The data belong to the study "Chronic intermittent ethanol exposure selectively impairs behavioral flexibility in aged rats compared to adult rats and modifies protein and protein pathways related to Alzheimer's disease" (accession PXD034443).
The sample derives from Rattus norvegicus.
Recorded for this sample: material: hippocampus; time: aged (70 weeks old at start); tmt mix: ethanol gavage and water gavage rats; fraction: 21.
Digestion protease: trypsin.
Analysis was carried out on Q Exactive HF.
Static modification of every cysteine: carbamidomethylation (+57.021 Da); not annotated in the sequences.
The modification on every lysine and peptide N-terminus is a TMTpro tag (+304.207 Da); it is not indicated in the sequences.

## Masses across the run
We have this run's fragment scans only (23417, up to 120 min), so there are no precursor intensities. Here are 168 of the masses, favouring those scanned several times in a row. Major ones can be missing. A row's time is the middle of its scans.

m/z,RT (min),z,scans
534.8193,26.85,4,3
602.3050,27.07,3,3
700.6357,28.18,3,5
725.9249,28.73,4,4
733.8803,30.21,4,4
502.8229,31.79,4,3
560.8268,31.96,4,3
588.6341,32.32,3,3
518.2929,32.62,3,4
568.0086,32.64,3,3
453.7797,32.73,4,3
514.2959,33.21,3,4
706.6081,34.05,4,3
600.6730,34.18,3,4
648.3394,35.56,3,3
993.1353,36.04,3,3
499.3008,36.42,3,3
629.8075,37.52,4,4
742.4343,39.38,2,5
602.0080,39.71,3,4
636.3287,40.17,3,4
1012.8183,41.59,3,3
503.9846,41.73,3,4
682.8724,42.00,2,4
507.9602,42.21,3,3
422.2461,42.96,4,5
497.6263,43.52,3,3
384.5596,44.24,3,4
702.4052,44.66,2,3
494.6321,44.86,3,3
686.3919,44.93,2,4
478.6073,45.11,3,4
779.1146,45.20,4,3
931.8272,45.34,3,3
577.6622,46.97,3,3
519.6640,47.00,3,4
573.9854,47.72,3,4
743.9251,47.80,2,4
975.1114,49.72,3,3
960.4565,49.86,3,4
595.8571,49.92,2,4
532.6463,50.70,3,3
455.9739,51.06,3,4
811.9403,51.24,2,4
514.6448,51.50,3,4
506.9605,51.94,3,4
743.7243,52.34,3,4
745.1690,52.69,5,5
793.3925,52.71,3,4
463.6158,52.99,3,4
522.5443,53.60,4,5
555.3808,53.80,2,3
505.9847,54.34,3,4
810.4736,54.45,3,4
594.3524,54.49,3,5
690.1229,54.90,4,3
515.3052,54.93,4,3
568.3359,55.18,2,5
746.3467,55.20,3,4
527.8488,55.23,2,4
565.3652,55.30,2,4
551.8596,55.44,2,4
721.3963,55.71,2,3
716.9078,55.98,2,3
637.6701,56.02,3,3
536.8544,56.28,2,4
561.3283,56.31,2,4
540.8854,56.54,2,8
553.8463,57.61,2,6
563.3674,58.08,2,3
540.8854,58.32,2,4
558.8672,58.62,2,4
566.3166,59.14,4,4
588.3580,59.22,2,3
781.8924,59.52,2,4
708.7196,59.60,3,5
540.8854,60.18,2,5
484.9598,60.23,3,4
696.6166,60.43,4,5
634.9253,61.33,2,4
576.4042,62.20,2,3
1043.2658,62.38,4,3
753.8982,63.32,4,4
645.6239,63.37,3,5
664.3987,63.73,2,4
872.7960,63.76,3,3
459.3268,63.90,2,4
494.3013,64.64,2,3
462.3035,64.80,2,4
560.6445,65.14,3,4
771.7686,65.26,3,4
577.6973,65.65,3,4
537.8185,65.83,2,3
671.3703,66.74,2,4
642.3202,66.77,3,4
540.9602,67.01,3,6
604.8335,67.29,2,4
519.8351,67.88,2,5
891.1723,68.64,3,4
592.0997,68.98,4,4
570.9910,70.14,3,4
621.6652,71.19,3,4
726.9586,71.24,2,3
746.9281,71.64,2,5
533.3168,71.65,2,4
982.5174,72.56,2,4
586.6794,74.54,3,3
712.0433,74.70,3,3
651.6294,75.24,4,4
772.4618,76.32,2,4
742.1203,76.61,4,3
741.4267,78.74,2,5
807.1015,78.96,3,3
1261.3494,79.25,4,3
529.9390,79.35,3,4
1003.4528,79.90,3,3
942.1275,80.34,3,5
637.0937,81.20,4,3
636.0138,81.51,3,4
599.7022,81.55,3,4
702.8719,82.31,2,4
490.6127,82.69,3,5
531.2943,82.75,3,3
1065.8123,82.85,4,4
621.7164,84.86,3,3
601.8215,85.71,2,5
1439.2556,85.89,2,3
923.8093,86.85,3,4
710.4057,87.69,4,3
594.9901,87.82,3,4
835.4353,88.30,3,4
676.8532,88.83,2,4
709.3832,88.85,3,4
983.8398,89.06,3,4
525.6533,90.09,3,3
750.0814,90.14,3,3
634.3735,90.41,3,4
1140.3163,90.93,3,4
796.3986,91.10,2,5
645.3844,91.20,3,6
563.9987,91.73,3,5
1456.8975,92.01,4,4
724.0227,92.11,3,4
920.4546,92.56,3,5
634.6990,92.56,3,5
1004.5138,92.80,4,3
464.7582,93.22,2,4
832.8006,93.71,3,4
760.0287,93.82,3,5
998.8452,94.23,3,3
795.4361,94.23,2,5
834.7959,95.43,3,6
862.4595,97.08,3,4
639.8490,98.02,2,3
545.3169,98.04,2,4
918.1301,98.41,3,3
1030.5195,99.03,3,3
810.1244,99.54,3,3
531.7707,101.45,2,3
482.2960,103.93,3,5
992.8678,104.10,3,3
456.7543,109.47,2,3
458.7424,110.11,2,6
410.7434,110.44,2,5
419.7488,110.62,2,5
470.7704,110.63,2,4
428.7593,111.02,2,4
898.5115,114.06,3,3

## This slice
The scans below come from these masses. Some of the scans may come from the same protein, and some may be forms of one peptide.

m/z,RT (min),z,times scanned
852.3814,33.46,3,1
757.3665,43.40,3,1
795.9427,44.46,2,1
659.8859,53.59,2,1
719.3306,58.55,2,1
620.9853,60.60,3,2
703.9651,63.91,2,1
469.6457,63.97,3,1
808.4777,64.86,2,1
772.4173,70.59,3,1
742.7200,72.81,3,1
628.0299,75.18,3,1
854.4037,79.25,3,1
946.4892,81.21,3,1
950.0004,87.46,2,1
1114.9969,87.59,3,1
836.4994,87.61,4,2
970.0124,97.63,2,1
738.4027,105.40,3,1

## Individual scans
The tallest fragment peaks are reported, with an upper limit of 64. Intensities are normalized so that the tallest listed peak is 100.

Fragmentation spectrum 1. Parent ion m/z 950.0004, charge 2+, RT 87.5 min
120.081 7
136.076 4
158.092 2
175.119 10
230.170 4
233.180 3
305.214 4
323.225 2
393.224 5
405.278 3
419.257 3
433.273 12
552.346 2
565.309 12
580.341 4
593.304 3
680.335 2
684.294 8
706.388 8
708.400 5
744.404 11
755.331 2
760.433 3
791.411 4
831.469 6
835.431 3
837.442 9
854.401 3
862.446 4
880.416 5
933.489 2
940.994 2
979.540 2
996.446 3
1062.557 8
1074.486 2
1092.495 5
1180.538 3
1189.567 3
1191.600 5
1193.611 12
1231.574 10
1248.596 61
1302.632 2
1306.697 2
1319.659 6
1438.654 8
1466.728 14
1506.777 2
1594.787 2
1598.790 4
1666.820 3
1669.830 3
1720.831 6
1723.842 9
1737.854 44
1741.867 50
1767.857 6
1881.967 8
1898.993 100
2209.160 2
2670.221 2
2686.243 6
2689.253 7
Proposed sequence: QFQELNELAEFAR, probability 99%
From: Calcium release-activated calcium channel protein 1 (Orai1, Q5M848)
Ions assigned:
y1 175.119
y3 393.224
y5 593.304
y6 706.388
y7 835.431
y9 1062.557
y10 1191.600
y11 1319.659
y12 1466.728
b1 433.273
b2 580.341
b3 708.400
b4 837.442
b7 1193.611
b8 1306.697
b10 1506.777
y1-NH3 158.092
y11-NH3 1302.632
a1 405.278
a2 552.346
precursor-H2O²⁺ 940.994
precursor 1898.993
Imm-F 120.081
cleaved tag 305.214
Likely also present: GGPPFAFVEFEDPRDAEDAVYGR (3+, m/z 949.13): b2 419.257, y5 565.309, y6 680.335, b5 760.433, b6 831.469, y8 880.416, y11 1248.596

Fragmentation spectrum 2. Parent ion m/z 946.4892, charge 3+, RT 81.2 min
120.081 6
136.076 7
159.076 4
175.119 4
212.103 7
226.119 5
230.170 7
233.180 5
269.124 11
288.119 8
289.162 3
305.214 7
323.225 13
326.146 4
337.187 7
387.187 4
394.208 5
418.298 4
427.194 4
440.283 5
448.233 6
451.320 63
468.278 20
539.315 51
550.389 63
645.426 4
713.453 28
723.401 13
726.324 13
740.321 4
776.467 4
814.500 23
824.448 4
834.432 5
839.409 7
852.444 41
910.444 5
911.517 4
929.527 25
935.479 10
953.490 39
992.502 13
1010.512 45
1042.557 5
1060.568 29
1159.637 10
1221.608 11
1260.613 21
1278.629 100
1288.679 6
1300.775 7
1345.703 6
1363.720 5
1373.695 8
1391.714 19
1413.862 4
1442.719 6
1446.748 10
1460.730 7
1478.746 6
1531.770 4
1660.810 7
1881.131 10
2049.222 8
Proposed sequence: YAPSETGPNGISAEVMDTYVK, probability 99%
From: Phosphatidylinositol 3-kinase catalytic subunit type 3 (Pik3c3, O88763)
Ions assigned:
y1 451.320
y2 550.389
y3 713.453
y4 814.500
y5 929.527
y6 1060.568
y7 1159.637
y8 1288.679
y10 1446.748
b1 468.278
b2 539.315
b4 723.401
b5 852.444
b6 953.490
b7 1010.512
b9 1221.608
b10 1278.629
b11 1391.714
b12 1478.746
y5-H2O 911.517
y6-H2O 1042.557
b5-H2O 834.432
b6-H2O 935.479
b7-H2O 992.502
b10-H2O 1260.613
b11-H2O 1373.695
b12-H2O 1460.730
b13-H2O 1531.770
b14-H2O 1660.810
a1 440.283
a5 824.448
a11 1363.720
int TG 159.076
int PN 212.103
int GPN 269.124
int ETG 288.119
int GPNG 326.146
int SAEV 387.187
Imm-Y 136.076
cleaved tag 305.214

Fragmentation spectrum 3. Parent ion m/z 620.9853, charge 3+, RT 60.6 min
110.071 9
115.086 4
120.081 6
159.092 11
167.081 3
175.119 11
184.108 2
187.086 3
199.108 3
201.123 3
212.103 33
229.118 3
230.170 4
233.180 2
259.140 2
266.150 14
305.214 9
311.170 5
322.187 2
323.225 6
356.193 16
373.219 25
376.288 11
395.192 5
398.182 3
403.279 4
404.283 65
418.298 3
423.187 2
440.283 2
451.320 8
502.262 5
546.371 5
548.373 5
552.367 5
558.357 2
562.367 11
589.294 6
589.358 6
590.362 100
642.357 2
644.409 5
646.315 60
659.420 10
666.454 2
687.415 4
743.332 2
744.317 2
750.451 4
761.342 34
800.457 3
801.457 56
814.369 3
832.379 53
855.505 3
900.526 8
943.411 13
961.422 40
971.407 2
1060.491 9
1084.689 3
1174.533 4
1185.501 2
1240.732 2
Proposed sequence: VWPNVEADGSEPTR, probability 99%
From: Phosphatidylinositol 3-kinase catalytic subunit type 3 (Pik3c3, O88763)
Ions assigned:
y1 175.119
y3 373.219
y4 502.262
y5 589.294
y6 646.315
y7 761.342
y8 832.379
y9 961.422
y10 1060.491
y11 1174.533
b1 404.283
b2 590.362
b3 687.415
b4 801.457
b5 900.526
y2-NH3 259.140
y3-NH3 356.193
y7-H2O 743.332
y7-NH3 744.317
y8-H2O 814.369
y9-H2O 943.411
a1 376.288
a2 562.367
a3 659.420
int PN-CO 184.108
int PT 199.108
int VE-CO 201.123
int PN 212.103
int VE 229.118
int PNV 311.170
int WPN 398.182
Imm-W 159.092
cleaved tag 305.214

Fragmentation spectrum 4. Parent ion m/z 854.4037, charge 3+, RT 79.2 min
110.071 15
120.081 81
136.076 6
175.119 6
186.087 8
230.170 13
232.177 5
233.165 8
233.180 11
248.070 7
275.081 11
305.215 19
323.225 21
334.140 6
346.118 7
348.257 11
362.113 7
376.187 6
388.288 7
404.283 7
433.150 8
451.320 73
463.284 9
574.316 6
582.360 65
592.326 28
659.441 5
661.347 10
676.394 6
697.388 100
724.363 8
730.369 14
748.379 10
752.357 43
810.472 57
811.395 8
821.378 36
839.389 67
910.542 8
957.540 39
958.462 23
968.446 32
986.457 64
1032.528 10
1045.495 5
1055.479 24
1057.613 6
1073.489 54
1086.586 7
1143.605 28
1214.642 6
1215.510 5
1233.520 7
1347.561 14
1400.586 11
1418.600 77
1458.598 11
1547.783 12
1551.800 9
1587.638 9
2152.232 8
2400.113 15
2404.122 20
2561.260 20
Proposed sequence: GTECSFSCNAGEFLDMK, probability 99%
From: Endosome-lysosome associated apoptosis and autophagy regulator 1 (Elapor1, F1MAB2)
Ions assigned:
y1 451.320
y2 582.360
y3 697.388
y4 810.472
y5 957.540
y6 1086.586
y7 1143.605
y8 1214.642
b2 463.284
b3 592.326
b4 752.357
b5 839.389
b6 986.457
b7 1073.489
b8 1233.520
b9 1347.561
b10 1418.600
b3-H2O 574.316
b5-H2O 821.378
b6-H2O 968.446
b7-H2O 1055.479
b8-H2O 1215.510
b10-H2O 1400.586
b11-NH3 1458.598
b12-NH3 1587.638
a4 724.363
a5 811.395
a6 958.462
a7 1045.495
int NA 186.087
int CS 248.070
int CN 275.081
int GEF 334.140
int CNA 346.118
int SCN 362.113
int FLD 376.187
int SCNA 433.150
Imm-F 120.081
cleaved tag 305.215

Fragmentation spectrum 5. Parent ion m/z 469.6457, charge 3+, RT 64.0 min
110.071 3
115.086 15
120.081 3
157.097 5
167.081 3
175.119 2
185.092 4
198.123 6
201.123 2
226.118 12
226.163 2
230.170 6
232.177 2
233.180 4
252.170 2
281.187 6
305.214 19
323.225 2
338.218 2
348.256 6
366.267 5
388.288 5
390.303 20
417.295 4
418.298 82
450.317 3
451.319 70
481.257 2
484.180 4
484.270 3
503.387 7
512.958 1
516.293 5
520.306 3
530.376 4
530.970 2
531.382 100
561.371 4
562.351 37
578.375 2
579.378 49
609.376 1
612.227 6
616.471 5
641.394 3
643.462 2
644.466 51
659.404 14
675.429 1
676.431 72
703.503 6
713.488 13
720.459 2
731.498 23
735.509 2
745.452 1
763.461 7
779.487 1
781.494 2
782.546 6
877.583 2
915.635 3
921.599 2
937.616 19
Proposed sequence: IILSPQK, probability 70% / ILISPGAK, probability 25%
From: Vacuolar protein sorting-associated protein 33B (Vps33b, Q63616), if the peptide is right
Ions assigned, assuming the first:
y1 451.319
y1²⁺ 226.163
y2 579.378
y3 676.431
y4 763.461
b1 418.298
b2 531.382
b3 644.466
b4 731.498
y2-H2O 561.371
y2-NH3 562.351
y3-NH3 659.404
y4-H2O 745.452
b4-H2O 713.488
a1 390.303
a2 503.387
a3 616.471
a4 703.503
int SP-CO 157.097
int SP-H2O 167.081
int SP 185.092
int PQ-CO 198.123
int LS 201.123
int PQ 226.118
cleaved tag 305.214

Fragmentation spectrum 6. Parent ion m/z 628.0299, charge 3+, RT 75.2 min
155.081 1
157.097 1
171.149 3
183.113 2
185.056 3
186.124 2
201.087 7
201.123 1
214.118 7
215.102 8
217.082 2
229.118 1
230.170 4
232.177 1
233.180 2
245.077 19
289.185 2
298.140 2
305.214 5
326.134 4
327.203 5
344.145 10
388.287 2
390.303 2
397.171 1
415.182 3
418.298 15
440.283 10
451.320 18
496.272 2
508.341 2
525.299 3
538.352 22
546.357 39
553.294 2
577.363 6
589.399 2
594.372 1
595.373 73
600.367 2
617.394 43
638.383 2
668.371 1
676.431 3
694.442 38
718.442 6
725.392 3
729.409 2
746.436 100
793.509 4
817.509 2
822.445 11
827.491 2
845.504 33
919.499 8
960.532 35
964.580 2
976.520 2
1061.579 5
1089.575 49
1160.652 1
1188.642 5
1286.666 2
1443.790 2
Proposed sequence: LQAEVDEVVGSK, probability 99%
From: Cholesterol 24-hydroxylase (Cyp46a1_predicted, A6KBG0)
Ions assigned:
y1 451.320
y2 538.352
y3 595.373
y4 694.442
y5 793.509
b1 418.298
b2 546.357
b3 617.394
b4 746.436
b5 845.504
b6 960.532
b7 1089.575
b8 1188.642
y3-H2O 577.363
y3-H2O²⁺ 289.185
y4-H2O 676.431
b3-NH3 600.367
b4-NH3 729.409
b5-H2O 827.491
a1 390.303
a3 589.399
a4 718.442
a5 817.509
a7 1061.579
a8 1160.652
int VG 157.097
int AE 201.087
int EV-CO 201.123
int VD 215.102
int DE-CO 217.082
int EV 229.118
int DE 245.077
int EVD-H2O 326.134
int EVD 344.145
int AEVD 415.182
cleaved tag 305.214

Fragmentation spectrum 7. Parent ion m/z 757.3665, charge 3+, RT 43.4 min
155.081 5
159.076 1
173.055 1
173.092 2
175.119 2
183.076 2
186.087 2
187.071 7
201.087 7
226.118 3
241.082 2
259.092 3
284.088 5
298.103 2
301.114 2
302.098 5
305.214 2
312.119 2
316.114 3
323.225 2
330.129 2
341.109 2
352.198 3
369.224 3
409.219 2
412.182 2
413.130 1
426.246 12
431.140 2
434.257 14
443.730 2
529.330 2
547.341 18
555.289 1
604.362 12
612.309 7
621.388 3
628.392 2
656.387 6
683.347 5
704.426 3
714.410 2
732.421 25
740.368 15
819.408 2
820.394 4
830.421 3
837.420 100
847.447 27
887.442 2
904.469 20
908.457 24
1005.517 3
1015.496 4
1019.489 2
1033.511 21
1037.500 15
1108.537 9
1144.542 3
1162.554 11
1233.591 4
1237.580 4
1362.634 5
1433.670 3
Proposed sequence: ELGQDGEEAEAPGAGEGPPR, probability 99%
From: Negative elongation factor E (Nelfe, A0A8J8XR86)
Ions assigned:
y1 175.119
y3 369.224
y4 426.246
y5 555.289
y6 612.309
y7 683.347
y8 740.368
y9 837.420
y10 908.457
y11 1037.500
y12 1108.537
y13 1237.580
b1 434.257
b2 547.341
b3 604.362
b4 732.421
b5 847.447
b6 904.469
b7 1033.511
b8 1162.554
b9 1233.591
b10 1362.634
b11 1433.670
y3-NH3 352.198
y4-NH3 409.219
y9-H2O 819.408
y9-NH3 820.394
y11-H2O 1019.489
b2-H2O 529.330
b4-H2O 714.410
b5-NH3 830.421
b6-NH3 887.442
b7-H2O 1015.496
b8-H2O 1144.542
a4 704.426
a7 1005.517
int PG 155.081
int GE-CO 159.076
int DG 173.055
int EA-CO 173.092
int EA-H2O 183.076
int GQ 186.087
int GE 187.071
int EA 201.087
int APG 226.118
int EE-H2O 241.082
int EE 259.092
int DGE-H2O 284.088
int GEE-H2O 298.103
int GQD 301.114
int DGE 302.098
int EEA-H2O 312.119
int GEE 316.114
int EEA 330.129
int PGAGE 412.182
int DGEE 431.140
cleaved tag 305.214

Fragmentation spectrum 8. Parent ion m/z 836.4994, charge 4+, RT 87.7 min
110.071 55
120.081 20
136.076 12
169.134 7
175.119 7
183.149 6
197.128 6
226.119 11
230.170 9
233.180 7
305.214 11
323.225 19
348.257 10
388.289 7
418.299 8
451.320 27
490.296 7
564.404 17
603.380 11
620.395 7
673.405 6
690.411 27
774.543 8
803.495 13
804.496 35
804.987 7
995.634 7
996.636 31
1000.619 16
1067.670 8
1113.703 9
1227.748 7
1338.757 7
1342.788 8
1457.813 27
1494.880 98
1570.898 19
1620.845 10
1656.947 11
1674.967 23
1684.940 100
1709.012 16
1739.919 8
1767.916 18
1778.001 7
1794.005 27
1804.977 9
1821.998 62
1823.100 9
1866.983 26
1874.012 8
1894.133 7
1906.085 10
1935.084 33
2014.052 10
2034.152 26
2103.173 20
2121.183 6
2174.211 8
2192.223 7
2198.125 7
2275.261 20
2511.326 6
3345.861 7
Proposed sequence: NAISLPVIGGPQALTLPTTQAPPKPPR, probability 60%
From: Cdc42 effector protein 2 (Cdc42ep2, Q5PQP4), if the peptide is right
Ions assigned:
y1 175.119
y6 995.634
b2 490.296
b3 603.380
b4 690.411
b5 803.495
cleaved tag 305.214

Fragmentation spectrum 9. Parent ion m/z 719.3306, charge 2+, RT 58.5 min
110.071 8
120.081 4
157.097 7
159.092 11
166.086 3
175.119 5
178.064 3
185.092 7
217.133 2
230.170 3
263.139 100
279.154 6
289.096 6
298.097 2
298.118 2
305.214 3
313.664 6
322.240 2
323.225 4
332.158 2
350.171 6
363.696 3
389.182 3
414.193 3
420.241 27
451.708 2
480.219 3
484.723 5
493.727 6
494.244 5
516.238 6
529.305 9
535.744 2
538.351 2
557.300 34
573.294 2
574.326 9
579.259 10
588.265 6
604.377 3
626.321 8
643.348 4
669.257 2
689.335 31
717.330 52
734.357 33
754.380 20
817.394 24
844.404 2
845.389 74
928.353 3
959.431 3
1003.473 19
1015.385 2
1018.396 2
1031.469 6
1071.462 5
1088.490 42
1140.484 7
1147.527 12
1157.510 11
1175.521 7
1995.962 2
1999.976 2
Proposed sequence: DHCQWGSPF, probability 99%
From: CB1 cannabinoid receptor-interacting protein 1 (Cnrip1, Q5M7A7)
Ions assigned:
y1 166.086
y2 263.139
y3 350.171
b1 420.241
b2 557.300
b3 717.330
b4 845.389
b5 1031.469
b5²⁺ 516.238
b6 1088.490
b7 1175.521
b7²⁺ 588.265
y3-H2O 332.158
y4-H2O 389.182
b4-H2O²⁺ 414.193
b6-NH3 1071.462
b6-H2O²⁺ 535.744
b7-H2O 1157.510
b7-H2O²⁺ 579.259
a2 529.305
a3 689.335
a4 817.394
a5 1003.473
a7 1147.527
int SP-CO 157.097
int SP 185.092
int CQ 289.096
int HC 298.097
Imm-H 110.071
Imm-F 120.081
Imm-W 159.092
cleaved tag 305.214

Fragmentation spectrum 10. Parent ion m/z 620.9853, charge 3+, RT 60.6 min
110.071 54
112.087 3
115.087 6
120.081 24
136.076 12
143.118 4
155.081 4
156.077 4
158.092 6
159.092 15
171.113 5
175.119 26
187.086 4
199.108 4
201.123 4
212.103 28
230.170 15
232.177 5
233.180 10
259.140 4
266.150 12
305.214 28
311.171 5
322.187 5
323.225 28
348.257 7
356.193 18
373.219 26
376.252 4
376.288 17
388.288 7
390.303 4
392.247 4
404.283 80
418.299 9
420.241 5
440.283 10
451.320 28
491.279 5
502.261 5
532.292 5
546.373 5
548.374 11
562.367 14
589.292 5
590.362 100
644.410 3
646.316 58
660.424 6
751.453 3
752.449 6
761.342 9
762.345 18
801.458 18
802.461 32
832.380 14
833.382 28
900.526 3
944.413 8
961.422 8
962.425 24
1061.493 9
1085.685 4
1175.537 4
Same precursor as scan 3 and at about the same time. The peaks in common include scan 3's y1, y3, y4, y5, y6, y7, y8 and y9.
Proposed sequence: VWPNVEADGSEPTR, probability 99%
From: Phosphatidylinositol 3-kinase catalytic subunit type 3 (Pik3c3, O88763)
Ions assigned:
y1 175.119
y3 373.219
y4 502.261
y5 589.292
y6 646.316
y7 761.342
y8 832.380
y9 961.422
b1 404.283
b2 590.362
b4 801.458
b5 900.526
y1-NH3 158.092
y2-NH3 259.140
y3-NH3 356.193
a1 376.288
a2 562.367
int PT-CO 171.113
int PT 199.108
int PN 212.103
int PNV 311.171
Imm-R-NH3 112.087
Imm-W 159.092
cleaved tag 305.214

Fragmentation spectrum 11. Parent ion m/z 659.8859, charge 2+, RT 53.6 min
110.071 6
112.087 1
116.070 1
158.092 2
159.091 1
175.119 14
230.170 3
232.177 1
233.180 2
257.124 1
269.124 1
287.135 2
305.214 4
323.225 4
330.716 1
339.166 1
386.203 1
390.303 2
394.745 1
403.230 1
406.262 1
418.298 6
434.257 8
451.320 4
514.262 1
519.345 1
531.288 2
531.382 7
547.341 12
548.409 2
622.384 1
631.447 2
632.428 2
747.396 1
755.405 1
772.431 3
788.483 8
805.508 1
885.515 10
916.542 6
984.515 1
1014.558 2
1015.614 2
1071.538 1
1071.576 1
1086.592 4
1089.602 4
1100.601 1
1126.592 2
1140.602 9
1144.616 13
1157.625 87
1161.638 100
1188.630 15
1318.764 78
Proposed sequence: ELLQQVER, probability 99%
From: Cytosolic iron-sulfur assembly component 3 (Ciao3, Q5BK18)
Ions assigned:
y1 175.119
y3 403.230
y4 531.288
y6 772.431
y7 885.515
b1 434.257
b2 547.341
b4 788.483
b5 916.542
b6 1015.614
y1-NH3 158.092
y2-NH3 287.135
y3-NH3 386.203
y4-NH3 514.262
y6-NH3 755.405
a1 406.262
a2 519.345
a3 632.428
precursor 1318.764
Imm-R-NH3 112.087
cleaved tag 305.214

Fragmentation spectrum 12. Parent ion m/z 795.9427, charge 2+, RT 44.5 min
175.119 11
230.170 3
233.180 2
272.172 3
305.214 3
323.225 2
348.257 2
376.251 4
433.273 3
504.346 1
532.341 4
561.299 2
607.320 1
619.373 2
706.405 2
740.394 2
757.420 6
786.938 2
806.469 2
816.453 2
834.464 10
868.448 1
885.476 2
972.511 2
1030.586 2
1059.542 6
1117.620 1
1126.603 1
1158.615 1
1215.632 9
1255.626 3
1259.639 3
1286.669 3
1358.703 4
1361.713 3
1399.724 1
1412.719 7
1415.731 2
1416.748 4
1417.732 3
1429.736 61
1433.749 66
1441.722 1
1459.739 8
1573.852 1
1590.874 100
Proposed sequence: AGVSSQPVSLADR, probability 99%
From: Endosome-lysosome associated apoptosis and autophagy regulator 1 (Elapor1, F1MAB2)
Ions assigned:
y1 175.119
y5 561.299
y7 757.420
y8 885.476
y9 972.511
y10 1059.542
y11 1158.615
y12 1215.632
b1 376.251
b2 433.273
b3 532.341
b4 619.373
b5 706.405
b6 834.464
b8 1030.586
b9 1117.620
y7-NH3 740.394
y8-NH3 868.448
b6-H2O 816.453
a1 348.257
a3 504.346
a6 806.469
precursor-H2O²⁺ 786.938
precursor 1590.874
cleaved tag 305.214

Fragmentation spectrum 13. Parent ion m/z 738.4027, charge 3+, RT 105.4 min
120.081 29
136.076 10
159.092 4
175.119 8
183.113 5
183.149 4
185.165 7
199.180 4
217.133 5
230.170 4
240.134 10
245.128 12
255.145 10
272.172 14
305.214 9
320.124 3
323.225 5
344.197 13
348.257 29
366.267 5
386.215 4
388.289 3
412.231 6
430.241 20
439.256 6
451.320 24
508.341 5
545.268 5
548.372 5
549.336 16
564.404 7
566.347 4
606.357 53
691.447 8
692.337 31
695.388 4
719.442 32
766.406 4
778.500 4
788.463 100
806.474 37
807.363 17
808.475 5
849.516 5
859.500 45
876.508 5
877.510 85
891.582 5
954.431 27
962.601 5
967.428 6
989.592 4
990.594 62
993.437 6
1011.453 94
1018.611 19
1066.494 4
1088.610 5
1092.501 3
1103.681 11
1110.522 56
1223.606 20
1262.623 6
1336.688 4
Proposed sequence: PFGISALIVGFDFDGTPR, probability 99%
From: Proteasome subunit alpha type-7 (Psma7, P48004)
Ions assigned:
y1 175.119
y2 272.172
y4 430.241
y5 545.268
y6 692.337
y7 807.363
y8 954.431
y9 1011.453
y10 1110.522
y11 1223.606
y12 1336.688
b2 549.336
b3 606.357
b4 719.442
b5 806.474
b6 877.510
b7 990.594
b8 1103.681
y2-NH3 255.145
y4-H2O 412.231
y9-H2O 993.437
y10-H2O 1092.501
b5-H2O 788.463
b6-H2O 859.500
a4 691.447
a6 849.516
a7 962.601
int GFD 320.124
Imm-F 120.081
cleaved tag 305.214

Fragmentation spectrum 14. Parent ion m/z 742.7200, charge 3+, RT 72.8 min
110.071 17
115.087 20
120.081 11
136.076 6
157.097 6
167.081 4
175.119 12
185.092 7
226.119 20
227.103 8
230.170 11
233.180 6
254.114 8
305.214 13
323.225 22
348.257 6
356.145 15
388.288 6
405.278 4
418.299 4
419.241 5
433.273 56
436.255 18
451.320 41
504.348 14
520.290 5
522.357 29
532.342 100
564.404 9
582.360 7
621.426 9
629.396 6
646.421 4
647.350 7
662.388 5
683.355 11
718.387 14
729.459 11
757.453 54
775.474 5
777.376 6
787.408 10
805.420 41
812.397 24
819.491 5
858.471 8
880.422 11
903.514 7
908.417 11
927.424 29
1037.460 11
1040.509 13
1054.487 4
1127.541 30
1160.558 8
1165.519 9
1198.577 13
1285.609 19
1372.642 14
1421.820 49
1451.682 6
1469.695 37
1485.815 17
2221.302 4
Proposed sequence: QVPQPSSASLDEYTLMR, probability 99%
From: Insulin receptor substrate 2 (Irs2, F1MAL5)
Ions assigned:
y1 175.119
y3 419.241
y4 520.290
y5 683.355
y6 812.397
y7 927.424
y8 1040.509
y9 1127.541
y10 1198.577
y11 1285.609
y12 1372.642
y13 1469.695
b1 433.273
b2 532.342
b3 629.396
b4 757.453
y13-H2O 1451.682
a1 405.278
a2 504.348
a4 729.459
int PS-CO 157.097
int PS-H2O 167.081
int PS 185.092
int PQ 226.119
Imm-Y 136.076
cleaved tag 305.214

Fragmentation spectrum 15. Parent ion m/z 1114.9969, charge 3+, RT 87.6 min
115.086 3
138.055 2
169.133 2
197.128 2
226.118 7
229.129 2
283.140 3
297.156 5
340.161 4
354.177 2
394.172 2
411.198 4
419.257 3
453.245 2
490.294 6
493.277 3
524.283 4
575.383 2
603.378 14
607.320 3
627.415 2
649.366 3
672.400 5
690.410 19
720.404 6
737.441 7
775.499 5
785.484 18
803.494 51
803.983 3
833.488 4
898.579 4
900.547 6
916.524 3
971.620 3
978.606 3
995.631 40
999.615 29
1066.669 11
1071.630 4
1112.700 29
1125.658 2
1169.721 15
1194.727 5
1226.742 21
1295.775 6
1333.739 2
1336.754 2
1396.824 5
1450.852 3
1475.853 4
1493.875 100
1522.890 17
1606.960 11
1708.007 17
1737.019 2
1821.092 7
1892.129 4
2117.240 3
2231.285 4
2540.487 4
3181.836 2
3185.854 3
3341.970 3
Proposed sequence: NAISLPVIGGPQALTLPTTQAPPKPPR, probability 99%
From: Cdc42 effector protein 2 (Cdc42ep2, Q5PQP4)
Ions assigned:
y5 898.579
y6 995.631
y7 1066.669
y8 1194.727
y9 1295.775
y10 1396.824
y11 1493.875
y12 1606.960
y12²⁺ 803.983
y13 1708.007
y14 1821.092
y15 1892.129
y17 2117.240
y19 2231.285
y22 2540.487
b1 419.257
b2 490.294
b3 603.378
b4 690.410
b5 803.494
b6 900.547
b7 999.615
b8 1112.700
b9 1169.721
b10 1226.742
b13 1522.890
b15 1737.019
y6-NH3 978.606
y11-H2O 1475.853
b4-H2O 672.400
b5-H2O 785.484
a3 575.383
a5 775.499
a7 971.620
int PV-CO 169.133
int PV 197.128
int PQ 226.118
int GPQ 283.140
int PQA 297.156
int GGPQ 340.161
int GPQA 354.177
int PPK 627.415

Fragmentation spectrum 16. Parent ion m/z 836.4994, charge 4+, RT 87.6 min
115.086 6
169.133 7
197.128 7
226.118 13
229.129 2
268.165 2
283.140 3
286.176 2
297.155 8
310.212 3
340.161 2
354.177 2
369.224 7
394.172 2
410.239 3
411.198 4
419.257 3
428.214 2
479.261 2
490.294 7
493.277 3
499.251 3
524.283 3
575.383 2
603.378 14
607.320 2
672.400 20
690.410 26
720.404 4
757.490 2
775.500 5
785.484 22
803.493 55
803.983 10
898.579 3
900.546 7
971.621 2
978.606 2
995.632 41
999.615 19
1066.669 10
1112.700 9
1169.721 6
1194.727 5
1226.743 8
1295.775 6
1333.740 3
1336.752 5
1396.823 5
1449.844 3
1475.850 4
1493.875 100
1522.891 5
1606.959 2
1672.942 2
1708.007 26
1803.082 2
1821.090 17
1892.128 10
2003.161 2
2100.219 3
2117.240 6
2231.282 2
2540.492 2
The same neutral mass as scan 15, at another charge and at about the same time. Recurring here: that scan's y12, y12²⁺, y13, y14, y15, y17, y19 and y22.
Proposed sequence: NAISLPVIGGPQALTLPTTQAPPKPPR, probability 99%
From: Cdc42 effector protein 2 (Cdc42ep2, Q5PQP4)
Ions assigned:
y3 369.224
y5 898.579
y6 995.632
y7 1066.669
y8 1194.727
y9 1295.775
y10 1396.823
y11 1493.875
y12 1606.959
y12²⁺ 803.983
y13 1708.007
y14 1821.090
y15 1892.128
y17 2117.240
y19 2231.282
y22 2540.492
b1 419.257
b2 490.294
b3 603.378
b4 690.410
b5 803.493
b6 900.546
b7 999.615
b8 1112.700
b9 1169.721
b10 1226.743
b13 1522.891
y6-NH3 978.606
y14-H2O 1803.082
y16-NH3 2003.161
y17-NH3 2100.219
b4-H2O 672.400
b5-H2O 785.484
a3 575.383
a5 775.500
a7 971.621
int PV-CO 169.133
int PV 197.128
int PQ 226.118
int ALT-H2O 268.165
int GPQ 283.140
int ALT 286.176
int PQA 297.155
int LPV 310.212
int GGPQ 340.161
int GPQA 354.177
int PQAL 410.239
int PTTQ 428.214
int PTTQA 499.251

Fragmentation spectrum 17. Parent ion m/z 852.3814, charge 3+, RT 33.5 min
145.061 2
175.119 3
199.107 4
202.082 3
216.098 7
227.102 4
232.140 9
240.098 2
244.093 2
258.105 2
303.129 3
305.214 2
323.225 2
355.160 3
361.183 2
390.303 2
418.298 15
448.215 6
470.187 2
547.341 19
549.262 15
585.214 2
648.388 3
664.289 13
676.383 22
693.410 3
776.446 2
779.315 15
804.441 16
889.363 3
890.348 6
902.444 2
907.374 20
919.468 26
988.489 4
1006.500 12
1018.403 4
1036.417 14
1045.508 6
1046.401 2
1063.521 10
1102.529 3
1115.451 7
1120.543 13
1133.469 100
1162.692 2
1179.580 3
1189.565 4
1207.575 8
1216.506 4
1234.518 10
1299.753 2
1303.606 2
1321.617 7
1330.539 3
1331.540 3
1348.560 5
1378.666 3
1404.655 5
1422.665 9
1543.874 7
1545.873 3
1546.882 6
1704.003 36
Proposed sequence: LEEQDSGGSNTPEQDDTSEGR, probability 99%
From: Microtubule-associated serine/threonine-protein kinase 1 (Mast1, Q810W7)
Ions assigned:
y1 175.119
y2 232.140
y3 361.183
y4 448.215
y5 549.262
y6 664.289
y7 779.315
y8 907.374
y9 1036.417
y10 1133.469
y11 1234.518
y12 1348.560
b1 418.298
b2 547.341
b3 676.383
b4 804.441
b5 919.468
b6 1006.500
b7 1063.521
b8 1120.543
b9 1207.575
b10 1321.617
b11 1422.665
y4-NH3²⁺ 216.098
y8-H2O 889.363
y8-NH3 890.348
y9-H2O 1018.403
y10-H2O 1115.451
y11-H2O 1216.506
y12-H2O 1330.539
y12-NH3 1331.540
b5-NH3 902.444
b6-H2O 988.489
b7-H2O 1045.508
b8-H2O 1102.529
b9-H2O 1189.565
b10-H2O 1303.606
b11-H2O 1404.655
a1 390.303
a3 648.388
a4 776.446
a9 1179.580
int SG 145.061
int TP 199.107
int SN 202.082
int PE 227.102
int QD 244.093
int SNT 303.129
int PEQ 355.160
int PEQD 470.187
int PEQDD 585.214
cleaved tag 305.214

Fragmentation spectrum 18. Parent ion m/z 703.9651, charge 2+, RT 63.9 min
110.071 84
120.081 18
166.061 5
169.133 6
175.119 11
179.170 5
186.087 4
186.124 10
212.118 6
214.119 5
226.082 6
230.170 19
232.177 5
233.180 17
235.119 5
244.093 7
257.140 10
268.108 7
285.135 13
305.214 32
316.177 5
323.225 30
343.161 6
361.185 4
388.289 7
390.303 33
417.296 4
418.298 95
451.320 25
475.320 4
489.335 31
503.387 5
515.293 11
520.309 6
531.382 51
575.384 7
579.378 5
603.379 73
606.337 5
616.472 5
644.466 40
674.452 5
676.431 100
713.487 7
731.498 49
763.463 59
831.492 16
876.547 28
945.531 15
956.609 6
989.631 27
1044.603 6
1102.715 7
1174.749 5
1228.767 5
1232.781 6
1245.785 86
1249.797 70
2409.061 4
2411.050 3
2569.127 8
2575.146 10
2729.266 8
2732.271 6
Proposed sequence: ILISPGAK, probability 85%
Ions assigned:
y1 451.320
y3 579.378
y4 676.431
y5 763.463
y6 876.547
y7 989.631
b1 418.298
b2 531.382
b3 644.466
b4 731.498
b7 956.609
b4-H2O 713.487
a1 390.303
a2 503.387
a3 616.472
cleaved tag 305.214

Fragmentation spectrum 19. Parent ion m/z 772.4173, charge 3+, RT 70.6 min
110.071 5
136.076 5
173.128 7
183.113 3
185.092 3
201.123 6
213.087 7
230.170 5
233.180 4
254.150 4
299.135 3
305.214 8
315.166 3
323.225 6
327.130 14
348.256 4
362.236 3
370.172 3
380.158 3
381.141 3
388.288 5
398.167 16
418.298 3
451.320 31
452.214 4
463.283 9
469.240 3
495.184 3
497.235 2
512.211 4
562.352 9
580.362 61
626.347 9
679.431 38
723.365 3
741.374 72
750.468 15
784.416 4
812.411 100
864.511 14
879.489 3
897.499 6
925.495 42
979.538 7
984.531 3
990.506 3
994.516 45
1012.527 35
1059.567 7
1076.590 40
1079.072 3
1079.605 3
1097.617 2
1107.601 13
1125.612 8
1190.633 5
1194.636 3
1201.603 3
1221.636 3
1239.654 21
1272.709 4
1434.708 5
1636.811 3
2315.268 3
Proposed sequence: GTYDAISLNPDNAVEK, probability 99%
From: EEF1A lysine methyltransferase 2 (Eef1akmt2, A0A8I5ZLB6)
Ions assigned:
y1 451.320
y2 580.362
y3 679.431
y4 750.468
y5 864.511
y6 979.538
y7 1076.590
y8 1190.633
b1 362.236
b2 463.283
b3 626.347
b4 741.374
b5 812.411
b6 925.495
b7 1012.527
b8 1125.612
b9 1239.654
b13 1636.811
y2-H2O 562.352
y7-NH3 1059.567
b4-H2O 723.365
b7-H2O 994.516
b8-H2O 1107.601
b9-H2O 1221.636
b11-NH3 1434.708
a5 784.416
a6 897.499
a7 984.531
a8 1097.617
int IS-CO 173.128
int IS-H2O 183.113
int PD-CO 185.092
int IS 201.123
int PD 213.087
int SLN 315.166
int NPD 327.130
int PDNA 398.167
int PDNAV 497.235
Imm-Y 136.076
cleaved tag 305.214

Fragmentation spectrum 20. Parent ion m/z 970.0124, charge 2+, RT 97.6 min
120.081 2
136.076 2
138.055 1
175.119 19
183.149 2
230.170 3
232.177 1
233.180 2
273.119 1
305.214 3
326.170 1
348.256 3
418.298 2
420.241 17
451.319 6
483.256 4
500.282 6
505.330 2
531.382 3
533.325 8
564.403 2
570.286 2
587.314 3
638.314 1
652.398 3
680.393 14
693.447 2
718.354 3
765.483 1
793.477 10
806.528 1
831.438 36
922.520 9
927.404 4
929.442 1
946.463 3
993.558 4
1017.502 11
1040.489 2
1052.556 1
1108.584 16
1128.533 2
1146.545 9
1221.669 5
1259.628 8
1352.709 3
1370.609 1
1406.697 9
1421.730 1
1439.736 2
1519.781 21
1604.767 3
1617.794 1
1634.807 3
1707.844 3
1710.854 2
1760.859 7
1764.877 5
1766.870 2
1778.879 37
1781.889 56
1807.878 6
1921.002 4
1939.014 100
Proposed sequence: DLFIEADLMSPLDR, probability 99%
From: Vacuolar protein sorting-associated protein 33B (Vps33b, Q63616)
Ions assigned:
y1 175.119
y4 500.282
y5 587.314
y6 718.354
y7 831.438
y8 946.463
y9 1017.502
y10 1146.545
y11 1259.628
y12 1406.697
y13 1519.781
b1 420.241
b2 533.325
b3 680.393
b4 793.477
b5 922.520
b6 993.558
b7 1108.584
b8 1221.669
b9 1352.709
b10 1439.736
y2-NH3 273.119
y4-NH3 483.256
y5-NH3 570.286
y8-NH3 929.442
y10-H2O 1128.533
b10-H2O 1421.730
a2 505.330
a3 652.398
a4 765.483
precursor 1939.014
int PLD 326.170
Imm-F 120.081
cleaved tag 305.214

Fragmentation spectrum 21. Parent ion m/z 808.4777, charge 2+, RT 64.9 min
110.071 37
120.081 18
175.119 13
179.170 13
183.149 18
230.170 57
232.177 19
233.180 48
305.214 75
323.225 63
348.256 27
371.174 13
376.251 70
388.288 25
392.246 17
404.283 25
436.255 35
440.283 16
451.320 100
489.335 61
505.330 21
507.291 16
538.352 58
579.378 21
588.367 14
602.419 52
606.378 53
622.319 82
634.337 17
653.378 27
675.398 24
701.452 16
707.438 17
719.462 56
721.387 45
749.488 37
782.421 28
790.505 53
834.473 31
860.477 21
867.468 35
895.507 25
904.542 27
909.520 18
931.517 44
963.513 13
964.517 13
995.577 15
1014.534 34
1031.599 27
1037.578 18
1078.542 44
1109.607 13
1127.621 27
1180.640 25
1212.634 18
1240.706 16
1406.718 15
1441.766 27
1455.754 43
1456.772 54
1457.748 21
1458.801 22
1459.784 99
Proposed sequence: AILFCQQK, probability 99%
From: tRNA N6-adenosine threonylcarbamoyltransferase, mitochondrial (Osgepl1, Q4V7F3)
Ions assigned:
y1 451.320
y2 579.378
y3 707.438
y4 867.468
y5 1014.534
y6 1127.621
y7 1240.706
b1 376.251
b2 489.335
b3 602.419
b4 749.488
b5 909.520
b6 1037.578
a1 348.256
Imm-F 120.081
cleaved tag 305.214

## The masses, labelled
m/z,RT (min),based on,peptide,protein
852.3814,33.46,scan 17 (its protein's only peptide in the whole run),LEEQDSGGSNTPEQDDTSEGR,Mast1 (rests on one peptide)
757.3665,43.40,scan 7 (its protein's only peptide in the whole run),ELGQDGEEAEAPGAGEGPPR,Nelfe (rests on one peptide)
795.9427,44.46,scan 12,AGVSSQPVSLADR,Elapor1
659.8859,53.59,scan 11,ELLQQVER,Ciao3
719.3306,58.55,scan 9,DHCQWGSPF,Cnrip1
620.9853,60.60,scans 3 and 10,VWPNVEADGSEPTR,Pik3c3
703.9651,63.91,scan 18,ILISPGAK,-
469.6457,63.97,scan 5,IILSPQK (uncertain),"Vps33b, if the peptide is right"
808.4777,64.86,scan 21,AILFCQQK,Osgepl1
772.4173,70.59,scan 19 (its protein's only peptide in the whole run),GTYDAISLNPDNAVEK,Eef1akmt2 (rests on one peptide)
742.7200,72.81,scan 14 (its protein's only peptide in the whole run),QVPQPSSASLDEYTLMR,Irs2 (rests on one peptide)
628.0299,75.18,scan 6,LQAEVDEVVGSK,Cholesterol 24-hydroxylase (A6KBG0)
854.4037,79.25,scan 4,GTECSFSCNAGEFLDMK,Elapor1
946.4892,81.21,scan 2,YAPSETGPNGISAEVMDTYVK,Pik3c3
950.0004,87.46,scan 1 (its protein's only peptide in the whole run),QFQELNELAEFAR,Orai1 (rests on one peptide)
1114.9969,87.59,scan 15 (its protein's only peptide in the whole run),NAISLPVIGGPQALTLPTTQAPPKPPR,Cdc42ep2 (rests on one peptide)
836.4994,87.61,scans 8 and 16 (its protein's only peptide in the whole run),NAISLPVIGGPQALTLPTTQAPPKPPR,Cdc42ep2 (rests on one peptide)
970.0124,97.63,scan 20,DLFIEADLMSPLDR,Vps33b
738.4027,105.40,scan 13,PFGISALIVGFDFDGTPR,Psma7

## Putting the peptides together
- Scans 2, 3 and 10: 2 peptides of Phosphatidylinositol 3-kinase catalytic subunit type 3 (Pik3c3, O88763). These scans cover residues 145-158 and 707-727 of its 887 residues.
- Scans 4 and 12: 2 peptides of Endosome-lysosome associated apoptosis and autophagy regulator 1 (Elapor1, F1MAB2). These scans cover residues 88-104 and 753-765 of its 1004 residues.